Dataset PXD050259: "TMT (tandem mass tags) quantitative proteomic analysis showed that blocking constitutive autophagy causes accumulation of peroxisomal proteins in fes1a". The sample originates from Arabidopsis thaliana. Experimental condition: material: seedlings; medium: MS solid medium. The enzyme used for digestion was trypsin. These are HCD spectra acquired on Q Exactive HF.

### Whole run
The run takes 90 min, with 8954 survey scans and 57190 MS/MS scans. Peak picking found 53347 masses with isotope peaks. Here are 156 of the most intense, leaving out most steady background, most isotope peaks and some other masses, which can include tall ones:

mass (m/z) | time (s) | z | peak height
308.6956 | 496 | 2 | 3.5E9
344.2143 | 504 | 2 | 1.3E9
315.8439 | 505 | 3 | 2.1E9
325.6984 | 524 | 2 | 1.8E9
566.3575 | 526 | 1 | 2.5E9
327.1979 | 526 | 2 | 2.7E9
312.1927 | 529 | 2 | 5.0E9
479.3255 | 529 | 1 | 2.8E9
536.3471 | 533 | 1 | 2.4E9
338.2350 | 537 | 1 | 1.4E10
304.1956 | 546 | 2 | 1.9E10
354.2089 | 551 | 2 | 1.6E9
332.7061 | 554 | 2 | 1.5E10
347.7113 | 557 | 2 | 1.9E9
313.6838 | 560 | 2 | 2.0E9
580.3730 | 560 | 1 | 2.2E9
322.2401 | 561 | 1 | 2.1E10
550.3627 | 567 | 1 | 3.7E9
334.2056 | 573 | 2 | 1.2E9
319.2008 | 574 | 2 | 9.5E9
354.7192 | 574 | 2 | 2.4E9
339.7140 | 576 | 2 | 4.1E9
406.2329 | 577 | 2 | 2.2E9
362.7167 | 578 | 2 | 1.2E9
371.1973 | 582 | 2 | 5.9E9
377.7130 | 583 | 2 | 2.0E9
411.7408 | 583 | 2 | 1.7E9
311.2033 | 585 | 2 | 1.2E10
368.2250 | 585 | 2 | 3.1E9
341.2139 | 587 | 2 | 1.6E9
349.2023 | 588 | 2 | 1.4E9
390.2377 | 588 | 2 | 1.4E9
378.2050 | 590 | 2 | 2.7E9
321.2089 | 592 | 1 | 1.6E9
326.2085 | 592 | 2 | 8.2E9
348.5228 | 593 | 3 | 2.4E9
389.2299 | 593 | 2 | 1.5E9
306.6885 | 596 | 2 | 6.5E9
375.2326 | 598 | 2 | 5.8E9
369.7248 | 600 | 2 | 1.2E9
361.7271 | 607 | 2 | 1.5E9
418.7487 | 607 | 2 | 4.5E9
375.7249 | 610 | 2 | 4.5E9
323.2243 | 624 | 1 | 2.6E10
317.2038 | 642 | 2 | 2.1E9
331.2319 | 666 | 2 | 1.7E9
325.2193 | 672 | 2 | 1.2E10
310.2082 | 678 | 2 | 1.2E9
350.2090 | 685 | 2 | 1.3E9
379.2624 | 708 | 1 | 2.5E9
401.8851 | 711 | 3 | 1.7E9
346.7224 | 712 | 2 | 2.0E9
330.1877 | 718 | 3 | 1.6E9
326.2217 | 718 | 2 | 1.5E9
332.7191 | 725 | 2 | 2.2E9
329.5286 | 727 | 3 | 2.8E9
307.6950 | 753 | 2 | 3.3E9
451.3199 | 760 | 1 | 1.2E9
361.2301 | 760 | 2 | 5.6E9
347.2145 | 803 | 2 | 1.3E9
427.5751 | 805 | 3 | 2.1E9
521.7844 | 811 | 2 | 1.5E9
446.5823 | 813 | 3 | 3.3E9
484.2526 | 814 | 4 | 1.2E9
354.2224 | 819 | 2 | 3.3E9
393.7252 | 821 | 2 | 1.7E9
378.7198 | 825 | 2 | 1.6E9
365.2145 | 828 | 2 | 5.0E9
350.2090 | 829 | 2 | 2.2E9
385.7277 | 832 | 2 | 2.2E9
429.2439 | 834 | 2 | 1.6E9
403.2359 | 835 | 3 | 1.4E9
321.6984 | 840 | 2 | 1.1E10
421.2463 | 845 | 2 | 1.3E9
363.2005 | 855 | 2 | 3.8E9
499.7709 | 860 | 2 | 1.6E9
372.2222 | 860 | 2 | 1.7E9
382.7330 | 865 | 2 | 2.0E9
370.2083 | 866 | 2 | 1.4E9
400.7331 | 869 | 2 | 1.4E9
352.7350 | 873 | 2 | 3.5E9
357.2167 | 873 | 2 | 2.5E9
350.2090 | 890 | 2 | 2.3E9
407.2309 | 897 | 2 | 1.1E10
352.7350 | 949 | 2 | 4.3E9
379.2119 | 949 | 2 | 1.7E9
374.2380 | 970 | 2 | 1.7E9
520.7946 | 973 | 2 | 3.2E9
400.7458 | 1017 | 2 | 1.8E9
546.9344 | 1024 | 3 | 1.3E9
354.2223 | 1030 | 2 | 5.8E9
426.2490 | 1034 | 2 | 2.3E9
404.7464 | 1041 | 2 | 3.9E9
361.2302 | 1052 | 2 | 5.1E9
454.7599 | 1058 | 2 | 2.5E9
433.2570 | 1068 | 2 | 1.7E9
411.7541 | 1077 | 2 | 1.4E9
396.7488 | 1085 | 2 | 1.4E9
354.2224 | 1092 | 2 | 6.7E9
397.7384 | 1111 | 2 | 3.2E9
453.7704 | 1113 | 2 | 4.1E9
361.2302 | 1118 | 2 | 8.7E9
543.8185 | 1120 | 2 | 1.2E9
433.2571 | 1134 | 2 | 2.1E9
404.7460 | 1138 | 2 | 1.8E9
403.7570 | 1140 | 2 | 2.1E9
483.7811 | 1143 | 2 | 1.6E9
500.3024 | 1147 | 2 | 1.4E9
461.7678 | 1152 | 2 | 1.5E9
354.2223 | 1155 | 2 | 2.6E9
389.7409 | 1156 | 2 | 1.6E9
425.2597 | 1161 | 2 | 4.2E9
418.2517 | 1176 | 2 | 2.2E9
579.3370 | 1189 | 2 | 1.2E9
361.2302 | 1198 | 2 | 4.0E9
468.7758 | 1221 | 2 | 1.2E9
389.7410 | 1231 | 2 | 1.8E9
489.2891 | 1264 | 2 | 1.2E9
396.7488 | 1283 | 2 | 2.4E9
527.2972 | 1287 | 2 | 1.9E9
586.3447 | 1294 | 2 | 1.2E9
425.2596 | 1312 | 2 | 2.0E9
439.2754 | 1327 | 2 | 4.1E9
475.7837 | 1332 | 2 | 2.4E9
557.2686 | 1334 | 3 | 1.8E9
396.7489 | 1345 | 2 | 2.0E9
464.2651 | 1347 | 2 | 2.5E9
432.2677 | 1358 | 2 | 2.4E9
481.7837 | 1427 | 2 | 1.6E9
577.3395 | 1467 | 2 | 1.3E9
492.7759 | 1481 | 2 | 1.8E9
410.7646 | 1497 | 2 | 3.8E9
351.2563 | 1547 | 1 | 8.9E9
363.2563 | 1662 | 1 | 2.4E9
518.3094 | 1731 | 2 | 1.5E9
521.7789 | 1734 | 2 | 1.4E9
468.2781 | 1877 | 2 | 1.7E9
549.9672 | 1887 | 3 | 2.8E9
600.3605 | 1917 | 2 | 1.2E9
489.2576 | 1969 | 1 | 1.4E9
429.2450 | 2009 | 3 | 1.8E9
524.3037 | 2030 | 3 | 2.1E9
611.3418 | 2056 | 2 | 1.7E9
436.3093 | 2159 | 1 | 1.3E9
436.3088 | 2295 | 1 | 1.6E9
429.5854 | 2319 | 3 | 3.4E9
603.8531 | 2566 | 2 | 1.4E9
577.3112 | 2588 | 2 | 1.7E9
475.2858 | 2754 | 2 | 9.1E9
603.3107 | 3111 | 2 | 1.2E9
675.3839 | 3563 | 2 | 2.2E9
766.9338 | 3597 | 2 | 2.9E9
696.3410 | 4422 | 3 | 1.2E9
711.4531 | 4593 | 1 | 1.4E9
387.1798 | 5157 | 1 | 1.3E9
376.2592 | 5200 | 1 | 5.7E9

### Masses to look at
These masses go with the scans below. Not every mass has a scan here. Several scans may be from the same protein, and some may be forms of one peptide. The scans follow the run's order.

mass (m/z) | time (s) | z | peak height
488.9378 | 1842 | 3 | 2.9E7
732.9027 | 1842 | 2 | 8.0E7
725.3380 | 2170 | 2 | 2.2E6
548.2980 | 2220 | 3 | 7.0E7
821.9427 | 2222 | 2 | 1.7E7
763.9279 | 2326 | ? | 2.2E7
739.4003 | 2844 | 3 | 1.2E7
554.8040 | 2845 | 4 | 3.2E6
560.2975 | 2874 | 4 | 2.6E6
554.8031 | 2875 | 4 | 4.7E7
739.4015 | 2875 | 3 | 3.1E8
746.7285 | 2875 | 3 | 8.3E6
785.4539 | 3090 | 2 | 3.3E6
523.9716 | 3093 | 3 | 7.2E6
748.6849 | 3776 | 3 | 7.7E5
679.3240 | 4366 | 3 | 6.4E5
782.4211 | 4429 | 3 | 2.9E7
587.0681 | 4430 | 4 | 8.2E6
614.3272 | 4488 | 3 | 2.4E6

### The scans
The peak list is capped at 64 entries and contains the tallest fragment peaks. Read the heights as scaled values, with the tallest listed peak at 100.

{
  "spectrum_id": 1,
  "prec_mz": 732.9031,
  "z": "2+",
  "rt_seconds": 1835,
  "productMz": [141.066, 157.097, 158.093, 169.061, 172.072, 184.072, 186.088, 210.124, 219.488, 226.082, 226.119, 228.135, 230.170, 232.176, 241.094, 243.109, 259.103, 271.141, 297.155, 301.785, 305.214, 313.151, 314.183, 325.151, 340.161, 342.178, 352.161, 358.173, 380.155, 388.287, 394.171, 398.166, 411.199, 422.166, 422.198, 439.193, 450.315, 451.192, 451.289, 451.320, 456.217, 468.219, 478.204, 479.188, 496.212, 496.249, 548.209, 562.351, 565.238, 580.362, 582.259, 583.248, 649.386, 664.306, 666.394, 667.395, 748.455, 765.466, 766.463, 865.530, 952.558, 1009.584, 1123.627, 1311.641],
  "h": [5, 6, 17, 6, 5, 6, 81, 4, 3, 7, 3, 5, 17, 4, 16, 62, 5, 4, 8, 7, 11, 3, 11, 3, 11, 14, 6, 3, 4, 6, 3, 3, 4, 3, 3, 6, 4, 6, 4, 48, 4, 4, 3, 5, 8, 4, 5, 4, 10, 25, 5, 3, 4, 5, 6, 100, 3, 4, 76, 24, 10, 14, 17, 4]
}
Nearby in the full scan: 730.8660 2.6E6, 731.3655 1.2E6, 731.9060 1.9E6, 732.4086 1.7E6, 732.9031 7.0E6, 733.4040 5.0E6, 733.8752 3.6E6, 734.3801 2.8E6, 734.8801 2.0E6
Ion assignments: 451.320 -> y1 +K[TMTpro] | 580.362 -> y2 +E | 667.395 -> y3 +S | 766.463 -> y4 +V | 865.530 -> y5 +V | 952.558 -> y6 +S | 1009.584 -> y7 +G | 1123.627 -> y8 +N | 186.088 -> b2 +NA | 243.109 -> b3 +G | 342.178 -> b4 +V | 456.217 -> b5 +N | 562.351 -> y2-H2O | 649.386 -> y3-H2O | 748.455 -> y4-H2O | 169.061 -> b2-NH3 | 226.082 -> b3-NH3 | 325.151 -> b4-NH3 | 439.193 -> b5-NH3 | 496.212 -> b6-NH3 | 582.259 -> b7-H2O | 583.248 -> b7-NH3 | 158.093 -> a2 | 314.183 -> a4 | 157.097 -> int GV | 172.072 -> int NG | 228.135 -> int AGV | 241.094 -> int NGS-H2O | 259.103 -> int NGS | 271.141 -> int GVN | 358.173 -> int VNGS | 305.214 -> cleaved tag
Likeliest peptide: NAGVNGSVVSEK[TMTpro] (confidence 99%)
From: Chaperonin 60 subunit beta 1, chloroplastic (CPN60B1, P21240) (or a close relative)

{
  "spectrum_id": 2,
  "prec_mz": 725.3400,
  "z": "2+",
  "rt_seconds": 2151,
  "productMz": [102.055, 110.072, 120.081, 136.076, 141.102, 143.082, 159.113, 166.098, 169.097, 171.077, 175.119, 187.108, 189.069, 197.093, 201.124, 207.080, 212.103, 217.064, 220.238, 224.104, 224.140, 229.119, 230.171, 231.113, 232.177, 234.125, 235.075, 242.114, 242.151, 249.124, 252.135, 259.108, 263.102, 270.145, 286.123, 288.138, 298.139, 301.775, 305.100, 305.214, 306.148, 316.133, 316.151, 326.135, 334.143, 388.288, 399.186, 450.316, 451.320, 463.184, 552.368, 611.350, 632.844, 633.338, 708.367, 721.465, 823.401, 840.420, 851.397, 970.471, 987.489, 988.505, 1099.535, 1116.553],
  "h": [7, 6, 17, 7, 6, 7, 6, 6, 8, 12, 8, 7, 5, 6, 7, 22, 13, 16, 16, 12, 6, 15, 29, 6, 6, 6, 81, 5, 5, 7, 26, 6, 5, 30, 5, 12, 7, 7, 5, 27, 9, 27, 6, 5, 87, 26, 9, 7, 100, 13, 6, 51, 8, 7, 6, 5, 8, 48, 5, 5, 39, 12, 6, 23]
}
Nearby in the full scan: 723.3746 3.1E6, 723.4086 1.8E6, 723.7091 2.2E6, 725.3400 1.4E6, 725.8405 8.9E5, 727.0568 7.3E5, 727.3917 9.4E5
Ion assignments: 451.320 -> y1 +K[TMTpro] | 611.350 -> y2 +C[Carbamidomethyl] | 840.420 -> y4 +DN | 987.489 -> y5 +F | 235.075 -> b2 +M[Oxidation]S | 334.143 -> b3 +V | 463.184 -> b4 +E | 708.367 -> y3-NH3 | 823.401 -> y4-NH3 | 970.471 -> y5-NH3 | 171.077 -> b2-CH4SO | 217.064 -> b2-H2O | 270.145 -> b3-CH4SO | 316.133 -> b3-H2O | 399.186 -> b4-CH4SO | 207.080 -> a2 | 306.148 -> a3 | 159.113 -> int SV-CO | 169.097 -> int SV-H2O | 187.108 -> int SV | 201.124 -> int VE-CO | 229.119 -> int VE | 263.102 -> int FD | 298.139 -> int SVE-H2O | 316.151 -> int SVE | 102.055 -> E immonium | 120.081 -> F immonium | 305.214 -> cleaved tag
Likeliest peptide: M[Oxidation]SVEFDNC[Carbamidomethyl]K[TMTpro] (confidence 99%)
From: Chaperonin 60 subunit beta 1, chloroplastic (CPN60B1, P21240)

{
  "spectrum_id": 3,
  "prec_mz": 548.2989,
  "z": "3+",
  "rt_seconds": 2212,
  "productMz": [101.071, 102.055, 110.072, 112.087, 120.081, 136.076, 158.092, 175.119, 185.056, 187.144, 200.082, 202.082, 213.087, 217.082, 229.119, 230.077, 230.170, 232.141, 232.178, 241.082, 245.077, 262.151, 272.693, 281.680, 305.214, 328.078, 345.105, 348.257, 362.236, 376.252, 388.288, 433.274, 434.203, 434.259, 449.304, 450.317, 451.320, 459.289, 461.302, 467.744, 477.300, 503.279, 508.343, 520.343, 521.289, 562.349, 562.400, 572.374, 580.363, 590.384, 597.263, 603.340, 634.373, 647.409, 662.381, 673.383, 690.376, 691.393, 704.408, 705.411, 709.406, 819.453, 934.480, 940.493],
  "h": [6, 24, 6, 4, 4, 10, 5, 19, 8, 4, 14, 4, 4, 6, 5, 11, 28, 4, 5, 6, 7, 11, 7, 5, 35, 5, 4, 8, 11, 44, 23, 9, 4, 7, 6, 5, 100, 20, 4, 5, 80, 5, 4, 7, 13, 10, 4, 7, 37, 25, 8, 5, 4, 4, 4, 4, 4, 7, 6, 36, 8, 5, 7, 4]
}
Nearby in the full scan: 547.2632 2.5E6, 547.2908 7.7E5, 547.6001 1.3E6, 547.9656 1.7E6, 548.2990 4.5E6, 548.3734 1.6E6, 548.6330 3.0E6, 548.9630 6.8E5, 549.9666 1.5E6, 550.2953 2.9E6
Ion assignments: 451.320 -> y1 +K[TMTpro] | 580.363 -> y2 +E | 709.406 -> y3 +E | 376.252 -> b1 +[TMTpro]-A | 477.300 -> b2 +T | 590.384 -> b3 +L | 705.411 -> b4 +D | 819.453 -> b5 +N | 934.480 -> b6 +D | 562.349 -> y2-H2O | 281.680 -> y2-H2O++ | 691.393 -> y3-H2O | 459.289 -> b2-H2O | 572.374 -> b3-H2O | 348.257 -> a1 | 449.304 -> a2 | 202.082 -> int DN-CO | 217.082 -> int DE-CO | 229.119 -> int LD | 230.077 -> int DN | 245.077 -> int DE | 345.105 -> int DND | 102.055 -> E immonium | 305.214 -> cleaved tag
Likeliest peptide: [TMTpro]-ATLDNDEEK[TMTpro] (confidence 99%)
From: Chaperonin 60 subunit beta 1, chloroplastic (CPN60B1, P21240)

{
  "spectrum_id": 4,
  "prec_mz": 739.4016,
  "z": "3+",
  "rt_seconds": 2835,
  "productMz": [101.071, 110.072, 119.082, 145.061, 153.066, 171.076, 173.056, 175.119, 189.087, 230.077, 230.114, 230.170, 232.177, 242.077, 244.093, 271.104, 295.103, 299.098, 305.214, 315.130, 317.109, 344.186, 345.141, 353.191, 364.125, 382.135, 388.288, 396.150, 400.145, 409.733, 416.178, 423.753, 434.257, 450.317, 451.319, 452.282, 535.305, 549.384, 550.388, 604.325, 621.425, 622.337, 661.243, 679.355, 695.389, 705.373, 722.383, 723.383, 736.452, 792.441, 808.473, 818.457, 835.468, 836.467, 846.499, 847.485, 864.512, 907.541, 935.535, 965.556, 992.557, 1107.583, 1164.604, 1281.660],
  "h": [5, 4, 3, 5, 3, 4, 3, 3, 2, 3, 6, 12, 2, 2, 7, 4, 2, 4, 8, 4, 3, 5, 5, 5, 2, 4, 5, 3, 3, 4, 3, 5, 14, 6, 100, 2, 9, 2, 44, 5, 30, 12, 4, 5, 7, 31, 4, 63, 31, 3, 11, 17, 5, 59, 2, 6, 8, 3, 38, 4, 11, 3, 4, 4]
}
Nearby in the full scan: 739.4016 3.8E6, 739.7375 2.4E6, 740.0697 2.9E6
Ion assignments: 451.319 -> y1 +K[TMTpro] | 550.388 -> y2 +V | 621.425 -> y3 +A | 736.452 -> y4 +D | 864.512 -> y5 +Q | 965.556 -> y6 +T | 1281.660 -> y10 | 434.257 -> b1 +[TMTpro]-E | 535.305 -> b2 +T | 622.337 -> b3 +S | 723.383 -> b4 +T | 836.467 -> b5 +I | 935.535 -> b6 +V | 992.557 -> b7 +G | 1107.583 -> b8 +D | 1164.604 -> b9 +G | 846.499 -> y5-H2O | 847.485 -> y5-NH3 | 423.753 -> y5-H2O++ | 604.325 -> b3-H2O | 705.373 -> b4-H2O | 818.457 -> b5-H2O | 695.389 -> a4 | 808.473 -> a5 | 907.541 -> a6 | 145.061 -> int GS | 171.076 -> int TS-H2O | 173.056 -> int GD | 189.087 -> int TS | 230.077 -> int GDG | 230.114 -> int TQ | 244.093 -> int QD | 315.130 -> int QDA | 317.109 -> int GDGS | 345.141 -> int TQD | 416.178 -> int TQDA | 101.071 -> Q immonium | 305.214 -> cleaved tag
Likeliest peptide: [TMTpro]-ETSTIVGDGSTQDAVK[TMTpro] (confidence 99%)
From: Chaperonin 60 subunit beta 1, chloroplastic (CPN60B1, P21240)

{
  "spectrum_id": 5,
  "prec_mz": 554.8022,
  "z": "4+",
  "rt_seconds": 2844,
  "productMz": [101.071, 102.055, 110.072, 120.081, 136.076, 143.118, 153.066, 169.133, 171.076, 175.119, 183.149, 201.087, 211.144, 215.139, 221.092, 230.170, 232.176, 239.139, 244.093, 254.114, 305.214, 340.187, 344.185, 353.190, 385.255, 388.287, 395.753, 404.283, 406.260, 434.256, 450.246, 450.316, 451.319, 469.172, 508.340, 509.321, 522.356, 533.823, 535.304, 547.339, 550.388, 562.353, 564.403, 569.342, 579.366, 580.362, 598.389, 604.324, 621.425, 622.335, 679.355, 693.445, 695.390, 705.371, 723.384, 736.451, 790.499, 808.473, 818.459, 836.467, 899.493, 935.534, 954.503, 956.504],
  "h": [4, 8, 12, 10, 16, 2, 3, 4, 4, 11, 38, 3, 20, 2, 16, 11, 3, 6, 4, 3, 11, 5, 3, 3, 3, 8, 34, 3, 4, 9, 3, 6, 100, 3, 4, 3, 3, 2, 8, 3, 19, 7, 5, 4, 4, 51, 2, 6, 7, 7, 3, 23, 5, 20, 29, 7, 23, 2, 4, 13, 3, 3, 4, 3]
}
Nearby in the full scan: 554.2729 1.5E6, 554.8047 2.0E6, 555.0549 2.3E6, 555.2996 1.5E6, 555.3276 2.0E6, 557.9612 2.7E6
Same neutral mass as scan 4, in a different charge state and at about the same time. Shared peaks include scan 4's b3, b4, b5, b6, y1, y2, y3 and y4.
Ion assignments: 451.319 -> y1 +K[TMTpro] | 550.388 -> y2 +V | 621.425 -> y3 +A | 736.451 -> y4 +D | 434.256 -> b1 +[TMTpro]-E | 535.304 -> b2 +T | 622.335 -> b3 +S | 723.384 -> b4 +T | 836.467 -> b5 +I | 935.534 -> b6 +V | 604.324 -> b3-H2O | 705.371 -> b4-H2O | 818.459 -> b5-H2O | 406.260 -> a1 | 695.390 -> a4 | 808.473 -> a5 | 101.071 -> Q immonium | 102.055 -> E immonium | 305.214 -> cleaved tag
Likeliest peptide: [TMTpro]-ETSTIVGDGSTQDAVK[TMTpro] (confidence 99%)
From: Chaperonin 60 subunit beta 1, chloroplastic (CPN60B1, P21240)

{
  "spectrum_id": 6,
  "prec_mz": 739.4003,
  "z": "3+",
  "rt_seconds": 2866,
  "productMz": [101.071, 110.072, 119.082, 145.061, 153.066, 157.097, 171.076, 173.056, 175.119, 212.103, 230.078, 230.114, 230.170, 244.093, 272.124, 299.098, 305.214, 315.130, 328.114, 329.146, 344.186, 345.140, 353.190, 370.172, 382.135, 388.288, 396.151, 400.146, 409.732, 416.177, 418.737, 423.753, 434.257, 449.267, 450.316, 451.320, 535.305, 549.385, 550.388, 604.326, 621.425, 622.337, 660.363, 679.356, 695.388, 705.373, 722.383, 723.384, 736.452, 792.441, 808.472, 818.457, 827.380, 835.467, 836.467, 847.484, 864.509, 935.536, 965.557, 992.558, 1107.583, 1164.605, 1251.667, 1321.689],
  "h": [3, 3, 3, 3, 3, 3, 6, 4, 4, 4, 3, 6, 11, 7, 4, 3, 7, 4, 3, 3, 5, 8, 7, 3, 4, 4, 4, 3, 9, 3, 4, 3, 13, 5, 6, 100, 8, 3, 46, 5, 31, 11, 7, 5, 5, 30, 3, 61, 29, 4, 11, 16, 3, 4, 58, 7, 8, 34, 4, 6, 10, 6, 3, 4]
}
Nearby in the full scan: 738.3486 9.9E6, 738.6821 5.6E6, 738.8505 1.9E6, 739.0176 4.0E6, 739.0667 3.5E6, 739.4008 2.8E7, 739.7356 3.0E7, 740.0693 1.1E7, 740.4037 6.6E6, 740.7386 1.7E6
Same neutral mass as scan 5, at another charge and at about the same time. Recurring here: that scan's b3, b4, b5, b6, y1, y2, y3 and y4.
Ion assignments: 451.320 -> y1 +K[TMTpro] | 550.388 -> y2 +V | 621.425 -> y3 +A | 736.452 -> y4 +D | 864.509 -> y5 +Q | 965.557 -> y6 +T | 434.257 -> b1 +[TMTpro]-E | 535.305 -> b2 +T | 622.337 -> b3 +S | 723.384 -> b4 +T | 836.467 -> b5 +I | 935.536 -> b6 +V | 992.558 -> b7 +G | 1107.583 -> b8 +D | 1164.605 -> b9 +G | 847.484 -> y5-NH3 | 423.753 -> y5-H2O++ | 604.326 -> b3-H2O | 705.373 -> b4-H2O | 818.457 -> b5-H2O | 695.388 -> a4 | 808.472 -> a5 | 145.061 -> int GS | 157.097 -> int VG | 173.056 -> int GD | 212.103 -> int TQ-H2O | 230.078 -> int GDG | 230.114 -> int TQ | 244.093 -> int QD | 272.124 -> int VGD | 315.130 -> int QDA | 329.146 -> int VGDG | 345.140 -> int TQD | 416.177 -> int TQDA | 101.071 -> Q immonium | 305.214 -> cleaved tag
Likeliest peptide: [TMTpro]-ETSTIVGDGSTQDAVK[TMTpro] (confidence 99%)
From: Chaperonin 60 subunit beta 1, chloroplastic (CPN60B1, P21240)

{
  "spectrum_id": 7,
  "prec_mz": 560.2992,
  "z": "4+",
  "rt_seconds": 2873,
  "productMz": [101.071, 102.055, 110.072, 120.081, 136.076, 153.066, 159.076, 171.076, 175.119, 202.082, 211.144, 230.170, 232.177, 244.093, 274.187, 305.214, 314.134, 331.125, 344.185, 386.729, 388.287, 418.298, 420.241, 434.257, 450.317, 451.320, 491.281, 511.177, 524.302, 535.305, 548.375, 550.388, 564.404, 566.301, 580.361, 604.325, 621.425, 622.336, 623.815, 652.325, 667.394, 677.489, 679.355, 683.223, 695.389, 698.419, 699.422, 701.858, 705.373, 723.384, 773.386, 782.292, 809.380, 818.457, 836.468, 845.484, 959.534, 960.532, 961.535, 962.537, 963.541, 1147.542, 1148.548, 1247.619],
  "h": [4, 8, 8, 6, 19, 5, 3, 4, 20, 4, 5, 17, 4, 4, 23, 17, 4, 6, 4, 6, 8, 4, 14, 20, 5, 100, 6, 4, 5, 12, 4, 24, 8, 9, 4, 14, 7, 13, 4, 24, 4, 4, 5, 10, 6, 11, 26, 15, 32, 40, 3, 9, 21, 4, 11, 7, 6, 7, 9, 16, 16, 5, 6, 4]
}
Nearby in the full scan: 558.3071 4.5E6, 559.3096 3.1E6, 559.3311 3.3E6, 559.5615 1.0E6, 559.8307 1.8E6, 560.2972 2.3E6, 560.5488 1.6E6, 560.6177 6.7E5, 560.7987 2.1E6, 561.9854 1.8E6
Compared with scan 4, the neutral mass is about 21.98 Da heavier. Recurring here: scan 4's b1, b2, b3, b4, b5, y1, y2 and y3.
Ion assignments: 451.320 -> y1 +K[TMTpro] | 550.388 -> y2 +V | 621.425 -> y3 +A | 623.815 -> y9++ | 652.325 -> y10++ +G | 701.858 -> y11++ +V | 434.257 -> b1 +[TMTpro]-E | 535.305 -> b2 +T | 622.336 -> b3 +S | 723.384 -> b4 +T | 836.468 -> b5 +I | 604.325 -> b3-H2O | 705.373 -> b4-H2O | 818.457 -> b5-H2O | 695.389 -> a4 | 244.093 -> int QD | 101.071 -> Q immonium | 102.055 -> E immonium | 305.214 -> cleaved tag
Likeliest peptide: [TMTpro]-ETSTIVGDGSTQDAVK[TMTpro] with a sodium ion in place of a proton (+21.982 Da); the site is not settled (confidence 90%)
From: Chaperonin 60 subunit beta 1, chloroplastic (CPN60B1, P21240)

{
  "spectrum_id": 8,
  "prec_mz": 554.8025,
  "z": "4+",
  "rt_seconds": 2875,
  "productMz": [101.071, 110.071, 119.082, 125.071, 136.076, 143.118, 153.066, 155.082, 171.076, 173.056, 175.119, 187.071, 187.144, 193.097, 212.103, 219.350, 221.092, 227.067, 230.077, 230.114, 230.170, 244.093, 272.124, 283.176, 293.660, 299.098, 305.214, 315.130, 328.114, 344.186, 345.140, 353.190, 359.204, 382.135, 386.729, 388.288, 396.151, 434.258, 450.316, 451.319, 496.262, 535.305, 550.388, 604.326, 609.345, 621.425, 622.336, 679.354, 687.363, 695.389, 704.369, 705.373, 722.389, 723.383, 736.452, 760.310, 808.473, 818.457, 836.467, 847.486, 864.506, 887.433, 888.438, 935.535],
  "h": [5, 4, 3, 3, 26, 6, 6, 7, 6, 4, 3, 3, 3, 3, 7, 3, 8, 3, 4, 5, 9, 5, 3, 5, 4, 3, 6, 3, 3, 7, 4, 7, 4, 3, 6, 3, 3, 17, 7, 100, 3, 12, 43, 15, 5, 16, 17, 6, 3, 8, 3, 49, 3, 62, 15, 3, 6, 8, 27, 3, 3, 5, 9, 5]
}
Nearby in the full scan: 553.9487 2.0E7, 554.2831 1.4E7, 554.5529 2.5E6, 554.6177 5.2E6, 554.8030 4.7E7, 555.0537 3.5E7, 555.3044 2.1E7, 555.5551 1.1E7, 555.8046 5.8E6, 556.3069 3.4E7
The same precursor as scan 5. The peaks in common include that scan's b3, b4, b5, b6, y1, y2, y3 and y4.
Ion assignments: 451.319 -> y1 +K[TMTpro] | 550.388 -> y2 +V | 621.425 -> y3 +A | 736.452 -> y4 +D | 864.506 -> y5 +Q | 434.258 -> b1 +[TMTpro]-E | 535.305 -> b2 +T | 622.336 -> b3 +S | 723.383 -> b4 +T | 836.467 -> b5 +I | 935.535 -> b6 +V | 847.486 -> y5-NH3 | 604.326 -> b3-H2O | 705.373 -> b4-H2O | 818.457 -> b5-H2O | 695.389 -> a4 | 808.473 -> a5 | 173.056 -> int GD | 187.071 -> int DA | 212.103 -> int TQ-H2O | 230.077 -> int GDG | 230.114 -> int TQ | 244.093 -> int QD | 272.124 -> int VGD | 315.130 -> int QDA | 345.140 -> int TQD | 101.071 -> Q immonium | 305.214 -> cleaved tag
Likeliest peptide: [TMTpro]-ETSTIVGDGSTQDAVK[TMTpro] (confidence 99%)
From: Chaperonin 60 subunit beta 1, chloroplastic (CPN60B1, P21240)

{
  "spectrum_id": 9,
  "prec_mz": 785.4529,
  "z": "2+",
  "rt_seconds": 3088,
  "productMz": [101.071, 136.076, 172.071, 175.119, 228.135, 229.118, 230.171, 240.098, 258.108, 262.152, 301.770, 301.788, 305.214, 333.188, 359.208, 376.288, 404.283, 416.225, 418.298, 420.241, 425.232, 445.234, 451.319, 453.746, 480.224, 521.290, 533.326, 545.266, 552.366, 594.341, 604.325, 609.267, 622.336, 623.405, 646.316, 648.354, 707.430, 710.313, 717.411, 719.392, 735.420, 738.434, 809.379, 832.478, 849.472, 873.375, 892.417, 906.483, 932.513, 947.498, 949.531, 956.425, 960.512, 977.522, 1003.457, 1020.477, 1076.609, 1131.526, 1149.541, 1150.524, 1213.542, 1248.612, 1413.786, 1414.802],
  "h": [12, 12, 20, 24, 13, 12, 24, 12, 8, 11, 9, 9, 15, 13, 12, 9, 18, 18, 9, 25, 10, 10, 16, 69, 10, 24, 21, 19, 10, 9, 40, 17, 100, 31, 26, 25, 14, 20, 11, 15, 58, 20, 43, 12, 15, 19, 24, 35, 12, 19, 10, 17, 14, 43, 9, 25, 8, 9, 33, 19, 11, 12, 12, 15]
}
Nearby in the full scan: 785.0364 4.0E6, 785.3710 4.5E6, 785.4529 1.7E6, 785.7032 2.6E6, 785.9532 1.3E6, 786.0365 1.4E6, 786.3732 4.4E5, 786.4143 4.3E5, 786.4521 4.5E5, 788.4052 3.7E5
Ion assignments: 451.319 -> y1 +K[TMTpro] | 552.366 -> y2 +T | 623.405 -> y3 +A | 738.434 -> y4 +N[Deamidated] | 404.283 -> b1 +[TMTpro]-V | 533.326 -> b2 +E | 648.354 -> b3 +D | 719.392 -> b4 +A | 832.478 -> b5 +L | 947.498 -> b6 +N[Deamidated] | 376.288 -> a1 | 305.214 -> cleaved tag
Likeliest peptide: [TMTpro]-VEDALN[Deamidated]ATK[TMTpro] (confidence 99%)
From: Chaperonin 60 subunit beta 1, chloroplastic (CPN60B1, P21240) (or a close relative)

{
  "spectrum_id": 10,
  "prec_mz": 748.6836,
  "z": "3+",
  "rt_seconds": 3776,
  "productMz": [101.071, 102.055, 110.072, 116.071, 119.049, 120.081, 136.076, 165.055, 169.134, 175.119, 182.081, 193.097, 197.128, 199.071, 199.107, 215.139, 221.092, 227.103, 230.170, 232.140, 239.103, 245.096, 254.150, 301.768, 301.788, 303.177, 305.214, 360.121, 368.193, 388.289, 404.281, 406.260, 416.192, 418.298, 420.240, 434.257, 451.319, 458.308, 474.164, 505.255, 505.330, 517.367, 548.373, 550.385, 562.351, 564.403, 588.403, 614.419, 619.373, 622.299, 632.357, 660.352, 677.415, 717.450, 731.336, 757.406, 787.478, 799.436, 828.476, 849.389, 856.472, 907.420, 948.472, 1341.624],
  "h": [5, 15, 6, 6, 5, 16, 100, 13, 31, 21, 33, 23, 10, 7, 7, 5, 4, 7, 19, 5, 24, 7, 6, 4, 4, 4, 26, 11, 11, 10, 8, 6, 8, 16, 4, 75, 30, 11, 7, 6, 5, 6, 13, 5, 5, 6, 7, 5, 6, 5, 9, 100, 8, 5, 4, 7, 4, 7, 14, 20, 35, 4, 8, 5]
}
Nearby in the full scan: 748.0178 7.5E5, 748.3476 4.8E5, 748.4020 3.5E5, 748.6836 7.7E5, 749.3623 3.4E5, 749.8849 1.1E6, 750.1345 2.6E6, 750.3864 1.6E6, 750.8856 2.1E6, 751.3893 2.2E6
Ion assignments: 182.081 -> y1 +Y | 239.103 -> y2 +G | 434.257 -> b1 +[TMTpro]-E | 660.352 -> b3 +PE | 757.406 -> b4 +P | 856.472 -> b5 +V | 221.092 -> y2-H2O | 406.260 -> a1 | 632.357 -> a3 | 828.476 -> a5 | 169.134 -> int PV-CO | 197.128 -> int PV | 199.107 -> int PE-CO | 227.103 -> int PE | 245.096 -> int PM[Oxidation] | 254.150 -> int PVG | 360.121 -> int PM[Oxidation]D | 368.193 -> int PVGN | 474.164 -> int NPM[Oxidation]D | 102.055 -> E immonium | 136.076 -> Y immonium | 305.214 -> cleaved tag
Likeliest peptide: [TMTpro]-EPEPVPVGNPM[Oxidation]DNSGYGY via the M+2 peak (confidence 85%); alternatively something else (confidence 15%)
From: Chaperonin 60 subunit beta 1, chloroplastic (CPN60B1, P21240)

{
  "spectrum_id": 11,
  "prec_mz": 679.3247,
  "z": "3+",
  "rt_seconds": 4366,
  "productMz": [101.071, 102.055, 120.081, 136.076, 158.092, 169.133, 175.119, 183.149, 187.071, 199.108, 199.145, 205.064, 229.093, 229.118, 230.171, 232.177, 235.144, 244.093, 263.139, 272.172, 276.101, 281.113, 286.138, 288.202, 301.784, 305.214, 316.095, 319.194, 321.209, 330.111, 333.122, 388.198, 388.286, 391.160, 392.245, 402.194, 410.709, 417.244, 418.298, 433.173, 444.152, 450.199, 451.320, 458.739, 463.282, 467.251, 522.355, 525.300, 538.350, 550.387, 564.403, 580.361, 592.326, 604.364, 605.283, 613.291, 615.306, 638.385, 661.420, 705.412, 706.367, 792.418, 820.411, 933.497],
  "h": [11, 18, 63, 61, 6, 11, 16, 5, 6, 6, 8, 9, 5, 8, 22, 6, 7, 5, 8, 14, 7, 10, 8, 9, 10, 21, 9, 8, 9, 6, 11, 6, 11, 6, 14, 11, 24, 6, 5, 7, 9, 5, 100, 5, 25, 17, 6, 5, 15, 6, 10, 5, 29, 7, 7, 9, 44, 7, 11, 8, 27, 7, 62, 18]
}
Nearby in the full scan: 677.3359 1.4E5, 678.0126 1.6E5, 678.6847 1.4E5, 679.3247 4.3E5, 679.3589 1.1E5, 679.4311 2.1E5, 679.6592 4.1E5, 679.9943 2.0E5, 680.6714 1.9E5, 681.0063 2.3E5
Ion assignments: 281.113 -> y2 +FD | 392.245 -> b1 +[TMTpro]-S | 463.282 -> b2 +A | 592.326 -> b3 +E | 706.367 -> b4 +N | 820.411 -> b5 +N | 933.497 -> b6 +L | 391.160 -> y3-H2O | 792.418 -> a5 | 286.138 -> int VEG | 333.122 -> int GM[Oxidation]Q | 433.173 -> int VEGM[Oxidation] | 101.071 -> Q immonium | 102.055 -> E immonium | 120.081 -> F immonium | 136.076 -> Y immonium | 305.214 -> cleaved tag
Likeliest peptide: [TMTpro]-SAENNLYVVEGM[Oxidation]QFD (confidence 99%)
From: Chaperonin 60 subunit beta 1, chloroplastic (CPN60B1, P21240) (or a close relative)

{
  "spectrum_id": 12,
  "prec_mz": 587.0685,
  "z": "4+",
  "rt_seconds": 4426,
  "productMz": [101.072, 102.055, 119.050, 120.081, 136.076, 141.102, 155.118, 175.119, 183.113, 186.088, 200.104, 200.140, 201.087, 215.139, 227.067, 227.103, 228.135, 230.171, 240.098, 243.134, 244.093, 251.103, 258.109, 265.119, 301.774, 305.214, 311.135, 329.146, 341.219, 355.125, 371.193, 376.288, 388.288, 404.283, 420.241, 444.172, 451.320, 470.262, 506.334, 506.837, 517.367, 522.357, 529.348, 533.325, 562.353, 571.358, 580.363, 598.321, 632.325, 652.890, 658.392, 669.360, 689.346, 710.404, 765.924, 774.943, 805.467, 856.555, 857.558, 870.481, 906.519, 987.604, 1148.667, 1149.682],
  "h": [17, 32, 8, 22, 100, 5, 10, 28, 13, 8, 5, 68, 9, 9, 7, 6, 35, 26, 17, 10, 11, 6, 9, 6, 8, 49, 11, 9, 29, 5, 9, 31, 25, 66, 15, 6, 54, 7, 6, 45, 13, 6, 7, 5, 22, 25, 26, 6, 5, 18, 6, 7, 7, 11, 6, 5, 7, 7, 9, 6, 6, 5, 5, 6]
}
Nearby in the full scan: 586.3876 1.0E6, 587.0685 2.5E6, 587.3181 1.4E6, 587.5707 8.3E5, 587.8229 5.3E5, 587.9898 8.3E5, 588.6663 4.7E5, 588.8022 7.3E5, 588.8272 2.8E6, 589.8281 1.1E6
Ion assignments: 451.320 -> y1 +K[TMTpro] | 580.363 -> y2 +E | 506.837 -> y3++ +K[TMTpro] | 571.358 -> y4++ +E | 652.890 -> y5++ +Y | 710.404 -> y6++ +D | 228.135 -> b2 +NL | 341.219 -> b3 +I | 470.262 -> b4 +E | 598.321 -> b5 +Q | 669.360 -> b6 +A | 562.353 -> y2-H2O | 765.924 -> y7-NH3++ | 200.140 -> a2 | 200.104 -> int QA | 201.087 -> int AE | 215.139 -> int IE-CO | 240.098 -> int EQ-H2O | 243.134 -> int IE | 244.093 -> int QD | 258.109 -> int EQ | 311.135 -> int EQA-H2O | 329.146 -> int EQA | 371.193 -> int IEQ | 444.172 -> int AEQD | 101.072 -> Q immonium | 102.055 -> E immonium | 136.076 -> Y immonium | 305.214 -> cleaved tag
Likeliest peptide: NLIEQAEQDYEK[TMTpro]EK[TMTpro] (confidence 99%)
From: Chaperonin 60 subunit beta 1, chloroplastic (CPN60B1, P21240) (or a close relative)

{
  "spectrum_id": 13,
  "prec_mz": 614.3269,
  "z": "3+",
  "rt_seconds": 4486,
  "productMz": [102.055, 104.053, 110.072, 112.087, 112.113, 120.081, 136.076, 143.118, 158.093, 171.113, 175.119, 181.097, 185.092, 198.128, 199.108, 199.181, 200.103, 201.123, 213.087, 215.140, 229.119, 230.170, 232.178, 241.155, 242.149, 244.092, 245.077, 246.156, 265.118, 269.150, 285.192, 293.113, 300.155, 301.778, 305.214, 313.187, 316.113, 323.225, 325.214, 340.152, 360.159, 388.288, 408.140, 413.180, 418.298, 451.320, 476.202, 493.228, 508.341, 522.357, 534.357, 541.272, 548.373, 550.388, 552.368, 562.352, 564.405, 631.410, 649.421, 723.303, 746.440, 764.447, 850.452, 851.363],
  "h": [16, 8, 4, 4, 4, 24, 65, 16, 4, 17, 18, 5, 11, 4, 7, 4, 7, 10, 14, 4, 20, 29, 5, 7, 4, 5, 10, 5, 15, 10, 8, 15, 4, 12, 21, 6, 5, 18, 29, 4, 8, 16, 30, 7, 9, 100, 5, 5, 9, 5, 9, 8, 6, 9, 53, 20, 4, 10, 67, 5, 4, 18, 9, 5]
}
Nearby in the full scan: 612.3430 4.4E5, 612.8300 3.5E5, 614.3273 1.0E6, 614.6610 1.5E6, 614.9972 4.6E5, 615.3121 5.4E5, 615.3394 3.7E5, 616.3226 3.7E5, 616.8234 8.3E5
Ion assignments: 451.320 -> y1 +K[TMTpro] | 552.368 -> y2 +T | 649.421 -> y3 +P | 325.214 -> y3++ | 764.447 -> y4 +D | 293.113 -> b2 +YE | 408.140 -> b3 +D | 723.303 -> b6 +LMA | 851.363 -> b8 +AG | 534.357 -> y2-H2O | 631.410 -> y3-H2O | 746.440 -> y4-H2O | 265.118 -> a2 | 143.118 -> int GI-CO | 171.113 -> int GI | 181.097 -> int PT-H2O | 185.092 -> int DP-CO | 199.108 -> int PT | 200.103 -> int AAG | 201.123 -> int DL-CO | 213.087 -> int DP | 229.119 -> int DL | 242.149 -> int AGI | 245.077 -> int ED | 313.187 -> int AAGI | 360.159 -> int DLM | 102.055 -> E immonium | 104.053 -> M immonium | 136.076 -> Y immonium | 305.214 -> cleaved tag
Likeliest peptide: YEDLMAAGIIDPTK[TMTpro] (confidence 99%)
From: Chaperonin 60 subunit beta 1, chloroplastic (CPN60B1, P21240) (or a close relative)

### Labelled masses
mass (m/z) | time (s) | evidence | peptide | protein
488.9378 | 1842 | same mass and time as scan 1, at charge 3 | NAGVNGSVVSEK[TMTpro] | CPN60B1 (or a close relative)
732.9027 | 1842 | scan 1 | NAGVNGSVVSEK[TMTpro] | CPN60B1 (or a close relative)
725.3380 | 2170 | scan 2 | M[Oxidation]SVEFDNC[Carbamidomethyl]K[TMTpro] | CPN60B1
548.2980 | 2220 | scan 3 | [TMTpro]-ATLDNDEEK[TMTpro] | CPN60B1
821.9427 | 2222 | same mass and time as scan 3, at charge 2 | [TMTpro]-ATLDNDEEK[TMTpro] | CPN60B1
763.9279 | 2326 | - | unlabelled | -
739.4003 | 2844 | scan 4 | [TMTpro]-ETSTIVGDGSTQDAVK[TMTpro] | CPN60B1
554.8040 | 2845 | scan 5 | [TMTpro]-ETSTIVGDGSTQDAVK[TMTpro] | CPN60B1
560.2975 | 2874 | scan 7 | [TMTpro]-ETSTIVGDGSTQDAVK[TMTpro] with a sodium ion in place of a proton (+21.982 Da); the site is not settled | CPN60B1
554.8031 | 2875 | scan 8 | [TMTpro]-ETSTIVGDGSTQDAVK[TMTpro] | CPN60B1
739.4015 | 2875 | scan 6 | [TMTpro]-ETSTIVGDGSTQDAVK[TMTpro] | CPN60B1
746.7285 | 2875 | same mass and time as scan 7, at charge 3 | [TMTpro]-ETSTIVGDGSTQDAVK[TMTpro] and a sodium ion in place of a proton (+21.982 Da), position not fixed by the fragments | CPN60B1
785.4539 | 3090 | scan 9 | [TMTpro]-VEDALN[Deamidated]ATK[TMTpro] | CPN60B1 (or a close relative)
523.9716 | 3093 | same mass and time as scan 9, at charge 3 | [TMTpro]-VEDALN[Deamidated]ATK[TMTpro] | CPN60B1 (or a close relative)
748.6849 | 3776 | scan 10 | [TMTpro]-EPEPVPVGNPM[Oxidation]DNSGYGY via the M+2 peak | CPN60B1
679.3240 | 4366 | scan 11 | [TMTpro]-SAENNLYVVEGM[Oxidation]QFD | CPN60B1 (or a close relative)
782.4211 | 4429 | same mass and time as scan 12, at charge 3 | NLIEQAEQDYEK[TMTpro]EK[TMTpro] | CPN60B1 (or a close relative)
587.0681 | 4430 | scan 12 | NLIEQAEQDYEK[TMTpro]EK[TMTpro] | CPN60B1 (or a close relative)
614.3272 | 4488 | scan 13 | YEDLMAAGIIDPTK[TMTpro] | CPN60B1 (or a close relative)

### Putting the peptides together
- Scans 1, 2, 3, 4, 5, 6, 7, 8, 9, 10, 11, 12 and 13: 9 peptides of Chaperonin 60 subunit beta 1, chloroplastic (CPN60B1, P21240). These scans cover residues 236-250, 265-273, 382-397, 405-418, 450-458, 485-493, 513-524, 542-555 and 583-600 of its 600 residues. 5 of the peptides could also come from a close relative.